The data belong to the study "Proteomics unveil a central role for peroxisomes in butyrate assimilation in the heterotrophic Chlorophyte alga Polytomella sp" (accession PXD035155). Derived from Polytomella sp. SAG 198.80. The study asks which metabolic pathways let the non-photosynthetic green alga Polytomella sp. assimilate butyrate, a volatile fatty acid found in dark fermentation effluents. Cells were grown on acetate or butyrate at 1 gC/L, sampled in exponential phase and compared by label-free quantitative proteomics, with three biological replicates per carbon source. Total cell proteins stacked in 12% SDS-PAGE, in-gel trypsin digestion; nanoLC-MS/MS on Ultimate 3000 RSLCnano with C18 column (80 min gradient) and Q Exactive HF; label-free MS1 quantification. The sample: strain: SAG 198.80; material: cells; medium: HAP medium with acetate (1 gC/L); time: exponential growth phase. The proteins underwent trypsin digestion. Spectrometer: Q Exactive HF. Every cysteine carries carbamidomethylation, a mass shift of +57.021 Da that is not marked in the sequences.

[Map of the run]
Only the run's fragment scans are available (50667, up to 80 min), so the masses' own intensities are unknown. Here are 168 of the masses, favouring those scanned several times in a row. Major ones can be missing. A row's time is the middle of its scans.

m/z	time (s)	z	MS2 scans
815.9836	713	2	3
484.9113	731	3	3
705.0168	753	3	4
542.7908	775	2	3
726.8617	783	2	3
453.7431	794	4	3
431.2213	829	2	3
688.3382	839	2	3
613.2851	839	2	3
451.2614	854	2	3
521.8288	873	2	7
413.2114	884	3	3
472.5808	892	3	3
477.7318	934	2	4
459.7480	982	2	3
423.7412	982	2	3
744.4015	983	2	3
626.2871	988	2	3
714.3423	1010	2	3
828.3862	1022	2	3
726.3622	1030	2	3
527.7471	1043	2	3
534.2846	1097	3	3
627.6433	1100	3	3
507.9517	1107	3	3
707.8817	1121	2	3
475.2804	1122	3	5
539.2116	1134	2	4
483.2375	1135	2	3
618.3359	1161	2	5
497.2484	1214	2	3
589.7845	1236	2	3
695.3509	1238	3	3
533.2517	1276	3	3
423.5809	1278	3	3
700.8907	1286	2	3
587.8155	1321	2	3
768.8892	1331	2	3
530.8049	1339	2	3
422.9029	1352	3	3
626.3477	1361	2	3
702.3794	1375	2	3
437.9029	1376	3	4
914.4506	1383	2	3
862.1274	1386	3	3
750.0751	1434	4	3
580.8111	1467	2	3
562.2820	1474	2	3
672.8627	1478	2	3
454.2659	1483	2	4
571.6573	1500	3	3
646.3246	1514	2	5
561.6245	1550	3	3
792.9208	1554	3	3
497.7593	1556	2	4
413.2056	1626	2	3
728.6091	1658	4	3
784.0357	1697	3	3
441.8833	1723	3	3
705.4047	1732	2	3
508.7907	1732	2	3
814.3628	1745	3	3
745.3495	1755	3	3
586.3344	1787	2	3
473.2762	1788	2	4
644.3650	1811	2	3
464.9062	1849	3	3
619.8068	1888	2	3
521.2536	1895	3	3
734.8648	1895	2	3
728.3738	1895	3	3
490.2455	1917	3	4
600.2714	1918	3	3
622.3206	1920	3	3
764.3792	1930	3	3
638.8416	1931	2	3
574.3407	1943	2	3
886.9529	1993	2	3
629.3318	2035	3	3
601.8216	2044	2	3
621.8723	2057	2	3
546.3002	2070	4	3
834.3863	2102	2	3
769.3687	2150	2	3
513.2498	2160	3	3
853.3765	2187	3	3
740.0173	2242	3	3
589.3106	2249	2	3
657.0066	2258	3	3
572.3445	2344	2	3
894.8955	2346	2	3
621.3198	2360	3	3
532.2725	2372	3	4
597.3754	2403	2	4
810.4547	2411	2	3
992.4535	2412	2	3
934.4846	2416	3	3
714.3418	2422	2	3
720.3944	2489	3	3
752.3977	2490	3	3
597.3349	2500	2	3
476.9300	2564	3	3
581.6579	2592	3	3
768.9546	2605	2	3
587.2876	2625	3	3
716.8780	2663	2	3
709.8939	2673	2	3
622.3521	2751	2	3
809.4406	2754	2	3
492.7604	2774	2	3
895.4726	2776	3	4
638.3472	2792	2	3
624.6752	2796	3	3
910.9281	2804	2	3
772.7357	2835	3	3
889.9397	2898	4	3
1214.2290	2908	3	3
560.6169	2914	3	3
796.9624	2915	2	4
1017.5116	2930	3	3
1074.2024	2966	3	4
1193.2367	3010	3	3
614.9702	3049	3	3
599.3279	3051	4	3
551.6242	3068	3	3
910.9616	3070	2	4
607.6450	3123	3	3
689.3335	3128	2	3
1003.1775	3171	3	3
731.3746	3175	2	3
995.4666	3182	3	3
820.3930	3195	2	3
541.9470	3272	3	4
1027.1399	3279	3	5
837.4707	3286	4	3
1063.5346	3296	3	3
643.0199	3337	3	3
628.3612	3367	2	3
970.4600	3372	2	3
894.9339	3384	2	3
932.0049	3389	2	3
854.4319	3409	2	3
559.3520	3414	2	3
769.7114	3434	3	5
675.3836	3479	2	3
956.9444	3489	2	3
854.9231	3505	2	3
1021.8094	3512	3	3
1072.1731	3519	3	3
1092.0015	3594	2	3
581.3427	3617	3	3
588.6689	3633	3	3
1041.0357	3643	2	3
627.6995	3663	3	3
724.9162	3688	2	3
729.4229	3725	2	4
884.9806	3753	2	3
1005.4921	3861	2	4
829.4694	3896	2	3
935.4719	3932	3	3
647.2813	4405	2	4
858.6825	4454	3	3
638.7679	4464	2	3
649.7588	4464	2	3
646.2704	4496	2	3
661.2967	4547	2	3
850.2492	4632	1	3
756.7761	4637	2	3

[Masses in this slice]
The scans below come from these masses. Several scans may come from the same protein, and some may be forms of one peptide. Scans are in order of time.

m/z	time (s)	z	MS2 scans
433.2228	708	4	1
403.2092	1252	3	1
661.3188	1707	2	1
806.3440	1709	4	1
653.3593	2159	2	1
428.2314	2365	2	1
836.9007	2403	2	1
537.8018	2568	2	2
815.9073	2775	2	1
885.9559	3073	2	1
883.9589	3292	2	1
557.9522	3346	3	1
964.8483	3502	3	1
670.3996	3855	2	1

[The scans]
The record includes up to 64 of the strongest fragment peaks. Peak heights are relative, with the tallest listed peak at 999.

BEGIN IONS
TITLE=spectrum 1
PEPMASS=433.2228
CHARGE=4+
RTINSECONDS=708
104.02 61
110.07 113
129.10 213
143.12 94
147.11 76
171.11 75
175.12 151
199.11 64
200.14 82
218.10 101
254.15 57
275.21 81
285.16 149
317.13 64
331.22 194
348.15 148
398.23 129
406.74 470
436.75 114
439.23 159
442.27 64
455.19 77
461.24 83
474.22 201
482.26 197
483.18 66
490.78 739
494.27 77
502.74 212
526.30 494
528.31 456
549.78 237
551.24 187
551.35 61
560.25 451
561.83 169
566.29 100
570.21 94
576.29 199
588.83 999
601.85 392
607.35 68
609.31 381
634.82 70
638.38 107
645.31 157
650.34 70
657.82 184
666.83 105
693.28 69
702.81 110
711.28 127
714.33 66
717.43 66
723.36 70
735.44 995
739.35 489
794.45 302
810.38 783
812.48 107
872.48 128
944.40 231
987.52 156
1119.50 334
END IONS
Candidate: VANLDTEDHPSYLKK - almost certain, 99%
Source protein: CRAL-TRIO domain-containing protein (PPAR00522_LOCUS21386, A0A7S0VKZ0, Polytomella parva)
Labelled peaks: 735.44 [y6+], 609.31 [y10++], 549.78 [y9-H2O++], 129.10 [y1-H2O+], 657.82 [y11-H2O++], 987.52 [y8+], 285.16 [b3+], 348.15 [PSY internal], 872.48 [y7+], 436.75 [y7++], 110.07 [Imm-H], 638.38 [y5+], 666.83 [y11++], 143.12 [a2+], 461.24 [PSYL internal], 275.21 [y2+], 494.27 [y8++], 147.11 [y1+], 171.11 [b2+], 723.36 [y12++], 483.18 [TEDH internal], 717.43 [y6-H2O+], 551.35 [y4+]

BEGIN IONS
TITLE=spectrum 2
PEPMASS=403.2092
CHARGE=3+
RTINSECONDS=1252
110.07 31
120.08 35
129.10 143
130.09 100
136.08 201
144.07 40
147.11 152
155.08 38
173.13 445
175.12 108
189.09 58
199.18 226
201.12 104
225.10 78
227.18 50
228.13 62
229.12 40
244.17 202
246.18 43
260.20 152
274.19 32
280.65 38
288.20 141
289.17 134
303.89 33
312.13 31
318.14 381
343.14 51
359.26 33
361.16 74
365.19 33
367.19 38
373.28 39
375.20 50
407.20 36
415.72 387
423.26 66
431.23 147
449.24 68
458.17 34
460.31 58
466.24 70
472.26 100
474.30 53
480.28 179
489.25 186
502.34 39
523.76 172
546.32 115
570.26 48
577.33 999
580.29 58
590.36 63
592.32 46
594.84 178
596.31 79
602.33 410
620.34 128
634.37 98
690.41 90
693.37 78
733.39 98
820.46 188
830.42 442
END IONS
Candidate: YSHSLCSLLK - almost certain, 99%
Source protein: CREG-like beta-barrel domain-containing protein (PPAR00522_LOCUS5448, A0A7S0YCM5, Polytomella parva)
Labelled peaks: 602.33 [y5-H2O+], 136.08 [Imm-Y], 820.46 [y7+], 147.11 [y1+], 260.20 [y2+], 129.10 [y1-H2O+], 620.34 [y5+], 130.09 [y1-NH3+], 460.31 [y4+], 570.26 [b5-H2O+], 373.28 [y3+], 110.07 [Imm-H]

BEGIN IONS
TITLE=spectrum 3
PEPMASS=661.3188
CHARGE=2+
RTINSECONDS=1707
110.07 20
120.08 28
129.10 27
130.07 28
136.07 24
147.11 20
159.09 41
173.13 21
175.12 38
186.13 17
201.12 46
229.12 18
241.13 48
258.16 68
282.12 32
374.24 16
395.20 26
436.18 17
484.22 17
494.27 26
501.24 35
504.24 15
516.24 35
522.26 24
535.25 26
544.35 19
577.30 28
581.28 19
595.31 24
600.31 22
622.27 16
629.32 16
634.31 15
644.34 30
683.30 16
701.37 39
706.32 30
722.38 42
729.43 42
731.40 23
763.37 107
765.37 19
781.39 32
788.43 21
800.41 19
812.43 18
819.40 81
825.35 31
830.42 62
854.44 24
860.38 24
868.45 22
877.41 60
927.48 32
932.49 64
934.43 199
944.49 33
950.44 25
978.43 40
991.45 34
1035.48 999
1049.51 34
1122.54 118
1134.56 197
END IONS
Candidate: WVTGNYVYYR at M+1 - almost certain, 99%
Source protein: CREG-like beta-barrel domain-containing protein (PPAR00522_LOCUS5448, A0A7S0YCM5, Polytomella parva)
Labelled peaks: 1035.48 [y8+], 934.43 [y7+], 1134.56 [y9+], 763.37 [y5+], 258.16 [a2+], 877.41 [y6+], 201.12 [VT internal], 159.09 [Imm-W], 175.12 [y1+], 501.24 [y3+], 136.07 [Imm-Y], 860.38 [y6-NH3+], 600.31 [y4+], 173.13 [VT-CO internal], 484.22 [y3-NH3+], 436.18 [TGNY internal]

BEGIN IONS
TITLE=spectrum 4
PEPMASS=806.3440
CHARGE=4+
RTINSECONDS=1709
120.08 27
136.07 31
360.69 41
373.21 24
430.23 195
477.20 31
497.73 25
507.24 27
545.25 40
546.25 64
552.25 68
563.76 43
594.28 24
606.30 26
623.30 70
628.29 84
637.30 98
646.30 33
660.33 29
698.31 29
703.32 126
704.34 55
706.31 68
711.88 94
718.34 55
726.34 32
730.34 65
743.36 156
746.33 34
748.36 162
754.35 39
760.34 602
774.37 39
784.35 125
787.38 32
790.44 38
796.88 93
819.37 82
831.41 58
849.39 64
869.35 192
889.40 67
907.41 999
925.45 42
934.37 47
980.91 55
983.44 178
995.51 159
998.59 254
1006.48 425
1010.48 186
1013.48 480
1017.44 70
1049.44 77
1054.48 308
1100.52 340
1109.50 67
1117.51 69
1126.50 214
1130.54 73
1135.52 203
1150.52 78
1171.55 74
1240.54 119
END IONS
Candidate: DKHGNPVTYNFYGGM(ox)DM(ox)QEVFGGTDGPEK - highly likely, 90%
Source protein: CRAL-TRIO domain-containing protein (PPAR00522_LOCUS21386, A0A7S0VKZ0, Polytomella parva)
Labelled peaks: 907.41 [y9+], 760.34 [y8+], 1006.48 [y10+], 1126.50 [b10+], 1135.52 [y11+], 430.23 [y4+], 748.36 [b7+], 703.32 [y7+], 637.30 [b11++], 628.29 [y6-H2O+], 1117.51 [y11-H2O+], 552.25 [b5+], 1109.50 [b10-NH3+], 889.40 [y9-H2O+], 831.41 [b8-H2O+], 563.76 [b10++], 545.25 [y5+], 646.30 [y6+], 136.07 [Imm-Y], 120.08 [Imm-F], 497.73 [b9-H2O++], 373.21 [y3+]

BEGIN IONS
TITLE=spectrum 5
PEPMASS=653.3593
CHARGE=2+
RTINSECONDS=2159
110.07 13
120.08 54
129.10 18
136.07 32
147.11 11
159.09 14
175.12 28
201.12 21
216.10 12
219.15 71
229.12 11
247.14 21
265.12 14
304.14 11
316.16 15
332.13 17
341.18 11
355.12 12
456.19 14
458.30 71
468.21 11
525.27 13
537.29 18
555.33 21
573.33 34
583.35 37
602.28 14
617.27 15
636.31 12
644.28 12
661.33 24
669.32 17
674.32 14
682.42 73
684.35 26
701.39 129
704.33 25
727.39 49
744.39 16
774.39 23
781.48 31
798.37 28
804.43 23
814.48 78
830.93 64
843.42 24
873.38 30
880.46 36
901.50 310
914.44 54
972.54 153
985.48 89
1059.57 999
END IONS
Candidate: no peptide assigned

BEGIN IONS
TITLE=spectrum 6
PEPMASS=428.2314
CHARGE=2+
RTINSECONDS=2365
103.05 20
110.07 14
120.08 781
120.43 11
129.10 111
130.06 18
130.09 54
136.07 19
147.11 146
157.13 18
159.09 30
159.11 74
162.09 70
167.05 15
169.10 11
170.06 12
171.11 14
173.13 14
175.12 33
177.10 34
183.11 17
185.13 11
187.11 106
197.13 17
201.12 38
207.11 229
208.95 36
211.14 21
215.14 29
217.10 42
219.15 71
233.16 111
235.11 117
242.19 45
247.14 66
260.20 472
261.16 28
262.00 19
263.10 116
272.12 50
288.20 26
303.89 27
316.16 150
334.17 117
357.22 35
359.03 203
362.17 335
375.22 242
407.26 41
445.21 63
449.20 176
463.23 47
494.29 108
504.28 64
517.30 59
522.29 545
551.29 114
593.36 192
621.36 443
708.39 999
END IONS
Candidate: FSVFDLK - almost certain, 99%
Source protein: Activator of Hsp90 ATPase AHSA1-like N-terminal domain-containing protein (PPAR00522_LOCUS8618, A0A7S0UUB9, Polytomella parva)
Labelled peaks: 708.39 [y6+], 120.08 [Imm-F], 522.29 [y4+], 260.20 [y2+], 621.36 [y5+], 362.17 [VFD internal], 375.22 [y3+], 207.11 [a2+], 449.20 [SVFD internal], 316.16 [b3-H2O+], 147.11 [y1+], 235.11 [b2+], 334.17 [b3+], 263.10 [FD internal], 129.10 [y1-H2O+], 187.11 [SV internal], 159.11 [SV-CO internal], 219.15 [VF-CO internal], 247.14 [VF internal], 504.28 [y4-H2O+], 130.09 [y1-NH3+], 463.23 [b4-H2O+], 242.19 [y2-H2O+], 217.10 [b2-H2O+], 169.10 [SV-H2O internal]

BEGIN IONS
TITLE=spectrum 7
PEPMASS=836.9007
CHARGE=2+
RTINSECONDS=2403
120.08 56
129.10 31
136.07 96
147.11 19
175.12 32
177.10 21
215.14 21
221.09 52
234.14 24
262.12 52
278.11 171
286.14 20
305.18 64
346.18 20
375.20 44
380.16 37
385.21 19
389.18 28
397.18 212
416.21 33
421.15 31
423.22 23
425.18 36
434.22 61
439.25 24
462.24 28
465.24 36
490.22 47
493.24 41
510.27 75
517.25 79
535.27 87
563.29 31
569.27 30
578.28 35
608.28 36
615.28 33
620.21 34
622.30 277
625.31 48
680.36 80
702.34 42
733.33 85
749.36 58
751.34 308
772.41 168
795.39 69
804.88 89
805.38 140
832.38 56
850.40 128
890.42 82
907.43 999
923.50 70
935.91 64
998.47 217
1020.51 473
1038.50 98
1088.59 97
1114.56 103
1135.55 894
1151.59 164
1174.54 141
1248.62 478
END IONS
Candidate: YGGFLDLGVESTEASK - almost certain, 99%
Source protein: CRAL-TRIO domain-containing protein (PPAR00522_LOCUS21386, A0A7S0VKZ0, Polytomella parva)
Labelled peaks: 907.43 [y9+], 1135.55 [y11+], 1248.62 [y12+], 1020.51 [y10+], 751.34 [y7+], 622.30 [y6+], 397.18 [a4+], 278.11 [b3+], 805.38 [b8-H2O+], 136.07 [Imm-Y], 535.27 [y5+], 733.33 [y7-H2O+], 305.18 [y3+], 434.22 [y4+], 120.08 [Imm-F], 262.12 [GGF internal], 221.09 [b2+], 375.20 [GGFL internal], 425.18 [b4+], 416.21 [y4-H2O+], 129.10 [y1-H2O+], 234.14 [y2+], 286.14 [DLG internal], 147.11 [y1+], 385.21 [DLGV internal]

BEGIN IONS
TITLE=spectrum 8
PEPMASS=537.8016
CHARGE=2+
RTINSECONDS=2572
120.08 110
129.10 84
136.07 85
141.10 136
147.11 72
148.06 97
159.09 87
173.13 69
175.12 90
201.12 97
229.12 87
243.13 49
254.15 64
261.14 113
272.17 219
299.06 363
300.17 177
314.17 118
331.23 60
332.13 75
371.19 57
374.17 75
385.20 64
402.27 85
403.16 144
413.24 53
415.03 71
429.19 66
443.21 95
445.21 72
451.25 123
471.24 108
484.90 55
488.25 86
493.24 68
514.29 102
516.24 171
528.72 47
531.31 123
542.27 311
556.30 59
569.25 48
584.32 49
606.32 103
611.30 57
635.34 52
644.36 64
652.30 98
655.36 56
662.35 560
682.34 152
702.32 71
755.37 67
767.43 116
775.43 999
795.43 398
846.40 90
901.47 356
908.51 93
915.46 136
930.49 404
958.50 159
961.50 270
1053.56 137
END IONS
Candidate: IWLMEAAIK - almost certain, 99%
Source protein: CRAL-TRIO domain-containing protein (PPAR00522_LOCUS21386, A0A7S0VKZ0, Polytomella parva)
Labelled peaks: 775.43 [y7+], 662.35 [y6+], 961.50 [y8+], 272.17 [a2+], 300.17 [b2+], 403.16 [MEAA internal], 531.31 [y5+], 159.09 [Imm-W], 402.27 [y4+], 129.10 [y1-H2O+], 332.13 [MEA internal], 374.17 [LME internal], 147.11 [y1+], 445.21 [LMEA internal], 385.20 [EAAI internal], 331.23 [y3+]

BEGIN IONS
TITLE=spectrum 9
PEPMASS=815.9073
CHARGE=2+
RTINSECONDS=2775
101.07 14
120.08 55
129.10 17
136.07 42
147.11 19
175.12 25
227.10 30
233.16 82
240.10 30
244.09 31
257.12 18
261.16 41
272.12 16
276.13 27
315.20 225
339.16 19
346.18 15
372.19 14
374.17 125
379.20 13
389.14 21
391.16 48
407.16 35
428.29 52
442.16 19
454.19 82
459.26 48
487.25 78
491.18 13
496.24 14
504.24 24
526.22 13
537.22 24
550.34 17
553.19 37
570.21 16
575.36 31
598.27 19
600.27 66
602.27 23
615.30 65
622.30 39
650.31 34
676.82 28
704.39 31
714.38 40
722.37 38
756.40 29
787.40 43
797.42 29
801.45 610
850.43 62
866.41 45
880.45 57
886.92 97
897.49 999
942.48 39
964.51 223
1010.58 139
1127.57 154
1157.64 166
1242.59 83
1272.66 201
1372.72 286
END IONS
Candidate: LFQDYYPEFLPAK - almost certain, 99%
Source protein: CRAL-TRIO domain-containing protein (PPAR00522_LOCUS21386, A0A7S0VKZ0, Polytomella parva)
Labelled peaks: 801.45 [y7+], 315.20 [y3+], 964.51 [y8+], 1127.57 [y9+], 374.17 [PEF internal], 1242.59 [y10+], 233.16 [a2+], 487.25 [PEFL internal], 120.08 [Imm-F], 428.29 [y4+], 391.16 [FQD internal], 136.07 [Imm-Y], 261.16 [b2+], 407.16 [QDY internal], 575.36 [y5+], 704.39 [y6+], 676.82 [y11-H2O++], 504.24 [b4+], 147.11 [y1+], 442.16 [DYY internal], 129.10 [y1-H2O+], 570.21 [QDYY internal], 372.19 [b3-NH3+], 101.07 [Imm-Q]

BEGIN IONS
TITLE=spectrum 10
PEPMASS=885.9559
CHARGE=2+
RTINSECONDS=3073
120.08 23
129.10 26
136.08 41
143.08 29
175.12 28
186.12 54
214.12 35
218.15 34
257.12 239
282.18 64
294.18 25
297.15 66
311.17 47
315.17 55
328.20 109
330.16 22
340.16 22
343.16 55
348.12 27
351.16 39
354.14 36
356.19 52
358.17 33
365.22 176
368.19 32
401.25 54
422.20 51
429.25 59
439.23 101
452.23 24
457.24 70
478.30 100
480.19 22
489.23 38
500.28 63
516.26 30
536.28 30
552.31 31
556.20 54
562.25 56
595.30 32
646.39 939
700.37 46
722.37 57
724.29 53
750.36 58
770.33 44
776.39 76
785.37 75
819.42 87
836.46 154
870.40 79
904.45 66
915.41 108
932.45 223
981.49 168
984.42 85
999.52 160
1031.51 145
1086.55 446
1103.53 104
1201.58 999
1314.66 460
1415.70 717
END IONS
Candidate: AANVTIDSYW(kyn)PALFAK - highly likely, 90%
Source protein: 60S acidic ribosomal protein P1 (PPAR00522_LOCUS18494, A0A7S0VDF7, Polytomella parva)
Labelled peaks: 1201.58 [y10+], 646.39 [y6+], 1415.70 [y12+], 1314.66 [y11+], 1086.55 [y9+], 257.12 [b3+], 365.22 [y3+], 999.52 [y8+], 836.46 [y7+], 328.20 [a4+], 439.23 [b5-H2O+], 478.30 [y4+], 819.42 [y7-NH3+], 457.24 [b5+], 297.15 [NVT-H2O internal], 282.18 [PAL internal], 500.28 [PALFA internal], 429.25 [a5+], 315.17 [NVT internal], 186.12 [NV-CO internal], 556.20 [DSYW(kyn) internal], 356.19 [b4+], 136.08 [Imm-Y], 354.14 [YW(kyn) internal], 214.12 [NV internal], 218.15 [y2+], 552.31 [b6-H2O+], 143.08 [b2+], 129.10 [y1-H2O+], 120.08 [Imm-F], 330.16 [TID internal]

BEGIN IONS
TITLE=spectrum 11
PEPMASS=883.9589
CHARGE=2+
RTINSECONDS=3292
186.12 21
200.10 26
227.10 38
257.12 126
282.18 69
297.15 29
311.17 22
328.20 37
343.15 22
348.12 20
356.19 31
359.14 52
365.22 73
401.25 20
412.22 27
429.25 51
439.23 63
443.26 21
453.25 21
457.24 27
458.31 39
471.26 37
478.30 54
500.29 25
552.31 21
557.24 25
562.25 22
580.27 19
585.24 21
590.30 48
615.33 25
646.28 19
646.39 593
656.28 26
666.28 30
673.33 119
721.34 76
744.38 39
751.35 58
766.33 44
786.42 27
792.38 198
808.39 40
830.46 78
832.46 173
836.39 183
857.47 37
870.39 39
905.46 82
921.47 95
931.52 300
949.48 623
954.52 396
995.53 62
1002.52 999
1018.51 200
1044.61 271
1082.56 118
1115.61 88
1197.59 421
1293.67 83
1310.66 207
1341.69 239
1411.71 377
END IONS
Against scan 10, the neutral mass is about 3.99 Da lighter. The peaks in common include that scan's b3+, b4+, b5+, y3+, y4+ and y6+. Moved by the same mass: that scan's y7+ to 832.46, y8+ to 995.53, y9+ to 1082.56, y10+ to 1197.59, y11+ to 1310.66.
Candidate: AANVTIDSYWPALFAK - almost certain, 99%
Source protein: 60S acidic ribosomal protein P1 (PPAR00522_LOCUS18494, A0A7S0VDF7, Polytomella parva)
Labelled peaks: 646.39 [y6+], 1197.59 [y10+], 1411.71 [y12+], 1310.66 [y11+], 832.46 [y7+], 257.12 [b3+], 1082.56 [y9+], 1293.67 [y11-NH3+], 365.22 [y3+], 282.18 [PAL internal], 439.23 [b5-H2O+], 995.53 [y8+], 478.30 [y4+], 429.25 [a5+], 590.30 [y10-H2O++], 328.20 [a4+], 356.19 [b4+], 457.24 [b5+], 500.29 [PALFA internal], 552.31 [b6-H2O+]
Likely interfering peptide: KGDAVAMYLPMNPELPIAM(ox)LACAR, charge 3, m/z 883.44; its peaks: 186.12 [b2+], 673.33 [b7+], 836.39 [b8+], 949.48 [b9+], 1018.51 [y9+]

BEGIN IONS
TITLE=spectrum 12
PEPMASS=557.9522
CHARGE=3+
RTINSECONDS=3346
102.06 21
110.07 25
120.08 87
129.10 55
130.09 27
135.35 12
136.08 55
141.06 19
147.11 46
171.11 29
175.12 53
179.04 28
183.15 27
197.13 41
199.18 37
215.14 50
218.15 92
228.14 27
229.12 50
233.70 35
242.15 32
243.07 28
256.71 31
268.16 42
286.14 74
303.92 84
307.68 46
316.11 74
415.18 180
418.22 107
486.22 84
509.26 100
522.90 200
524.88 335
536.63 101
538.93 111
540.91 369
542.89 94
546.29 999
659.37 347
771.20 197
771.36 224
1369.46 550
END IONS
Candidate: ADVEADVAEILGAAEAK - almost certain, 99%
Source protein: Uncharacterized protein (PPAR00522_LOCUS9737, A0A7S0YJA0, Polytomella parva)
Labelled peaks: 546.29 [y6+], 659.37 [y7+], 771.36 [b8+], 415.18 [b4+], 418.22 [y4+], 218.15 [y2+], 486.22 [b5+], 286.14 [b3+], 316.11 [EAD internal], 129.10 [y1-H2O+], 229.12 [VE internal], 147.11 [y1+], 242.15 [LGA internal], 171.11 [VA internal], 130.09 [y1-NH3+], 102.06 [Imm-E]

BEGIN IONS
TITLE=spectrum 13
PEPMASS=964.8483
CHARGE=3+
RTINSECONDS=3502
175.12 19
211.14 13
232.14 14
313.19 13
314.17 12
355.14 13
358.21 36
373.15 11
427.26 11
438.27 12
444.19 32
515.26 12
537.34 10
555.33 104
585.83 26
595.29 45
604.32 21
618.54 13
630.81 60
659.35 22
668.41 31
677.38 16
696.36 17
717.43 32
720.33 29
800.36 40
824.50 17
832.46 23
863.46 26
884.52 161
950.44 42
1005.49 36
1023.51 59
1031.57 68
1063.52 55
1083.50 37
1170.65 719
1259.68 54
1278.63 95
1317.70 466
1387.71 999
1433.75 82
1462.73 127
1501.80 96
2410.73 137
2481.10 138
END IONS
Candidate: VVLQQHASCPSALAIFPLQDLTALSGR - highly likely, 90%
Source protein: 4-alpha-glucanotransferase (PPAR00522_LOCUS19892, A0A7S0YUS5, Polytomella parva)
Labelled peaks: 1170.65 [y11+], 1317.70 [y12+], 1462.73 [b14+], 1278.63 [b12+], 630.81 [b12-H2O++], 1023.51 [b9+], 595.29 [b11-H2O++], 358.21 [IFP internal], 1005.49 [b9-H2O+], 717.43 [y7+], 585.83 [y11++], 863.46 [b8+], 832.46 [y8+], 659.35 [y12++], 175.12 [y1+], 696.36 [b13++], 232.14 [y2+], 211.14 [PL internal]

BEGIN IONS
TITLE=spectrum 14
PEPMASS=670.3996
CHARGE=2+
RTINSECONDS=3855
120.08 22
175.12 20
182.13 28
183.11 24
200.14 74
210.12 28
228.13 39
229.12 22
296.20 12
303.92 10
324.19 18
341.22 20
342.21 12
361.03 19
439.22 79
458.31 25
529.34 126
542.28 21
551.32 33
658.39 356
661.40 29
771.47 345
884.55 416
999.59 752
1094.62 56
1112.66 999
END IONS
Candidate: QVIDLIEAVLAR - almost certain, 99%
Source protein: Uncharacterized protein (PPAR00522_LOCUS20328, A0A7S0YP68, Polytomella parva)
Labelled peaks: 1112.66 [y10+], 999.59 [y9+], 884.55 [y8+], 658.39 [y6+], 771.47 [y7+], 529.34 [y5+], 439.22 [b4-NH3+], 200.14 [a2+], 228.13 [b2+], 551.32 [b5-H2O+], 661.40 [prec-H2O++], 210.12 [b2-H2O+], 458.31 [y4+], 229.12 [ID internal], 175.12 [y1+], 341.22 [b3+], 324.19 [b3-NH3+], 342.21 [y3-NH3+]

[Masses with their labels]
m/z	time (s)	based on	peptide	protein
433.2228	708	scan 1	VANLDTEDHPSYLKK	CRAL-TRIO domain-containing protein (A0A7S0VKZ0)
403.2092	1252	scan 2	YSHSLCSLLK	CREG-like beta-barrel domain-containing protein (A0A7S0YCM5)
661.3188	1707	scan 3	WVTGNYVYYR at M+1	CREG-like beta-barrel domain-containing protein (A0A7S0YCM5)
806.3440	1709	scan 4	DKHGNPVTYNFYGGM(ox)DM(ox)QEVFGGTDGPEK	CRAL-TRIO domain-containing protein (A0A7S0VKZ0)
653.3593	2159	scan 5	unknown	-
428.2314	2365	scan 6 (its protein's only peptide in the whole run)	FSVFDLK	Activator of Hsp90 ATPase AHSA1-like N-terminal domain-containing protein (A0A7S0UUB9) (rests on one peptide)
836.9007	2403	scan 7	YGGFLDLGVESTEASK	CRAL-TRIO domain-containing protein (A0A7S0VKZ0)
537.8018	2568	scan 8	IWLMEAAIK	CRAL-TRIO domain-containing protein (A0A7S0VKZ0)
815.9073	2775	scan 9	LFQDYYPEFLPAK	CRAL-TRIO domain-containing protein (A0A7S0VKZ0)
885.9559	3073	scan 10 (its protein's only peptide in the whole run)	AANVTIDSYW(kyn)PALFAK	60S acidic ribosomal protein P1 (A0A7S0VDF7) (rests on one peptide)
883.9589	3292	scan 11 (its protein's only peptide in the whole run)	AANVTIDSYWPALFAK	60S acidic ribosomal protein P1 (A0A7S0VDF7) (rests on one peptide)
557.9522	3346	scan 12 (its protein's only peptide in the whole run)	ADVEADVAEILGAAEAK	Uncharacterized protein (A0A7S0YJA0) (rests on one peptide)
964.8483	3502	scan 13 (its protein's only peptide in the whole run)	VVLQQHASCPSALAIFPLQDLTALSGR	4-alpha-glucanotransferase (A0A7S0YUS5) (rests on one peptide)
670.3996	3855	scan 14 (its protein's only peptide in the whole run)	QVIDLIEAVLAR	Uncharacterized protein (A0A7S0YP68) (rests on one peptide)

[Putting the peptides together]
- Scans 1, 4, 7, 8 and 9: 5 peptides of CRAL-TRIO domain-containing protein (PPAR00522_LOCUS21386, A0A7S0VKZ0, Polytomella parva). These scans cover residues 99-113, 121-149, 155-163, 201-213 and 266-281 of its 421 residues.
- Scans 2 and 3: 2 peptides of CREG-like beta-barrel domain-containing protein (PPAR00522_LOCUS5448, A0A7S0YCM5, Polytomella parva). These scans cover residues 237-246 and 294-303 of its 370 residues.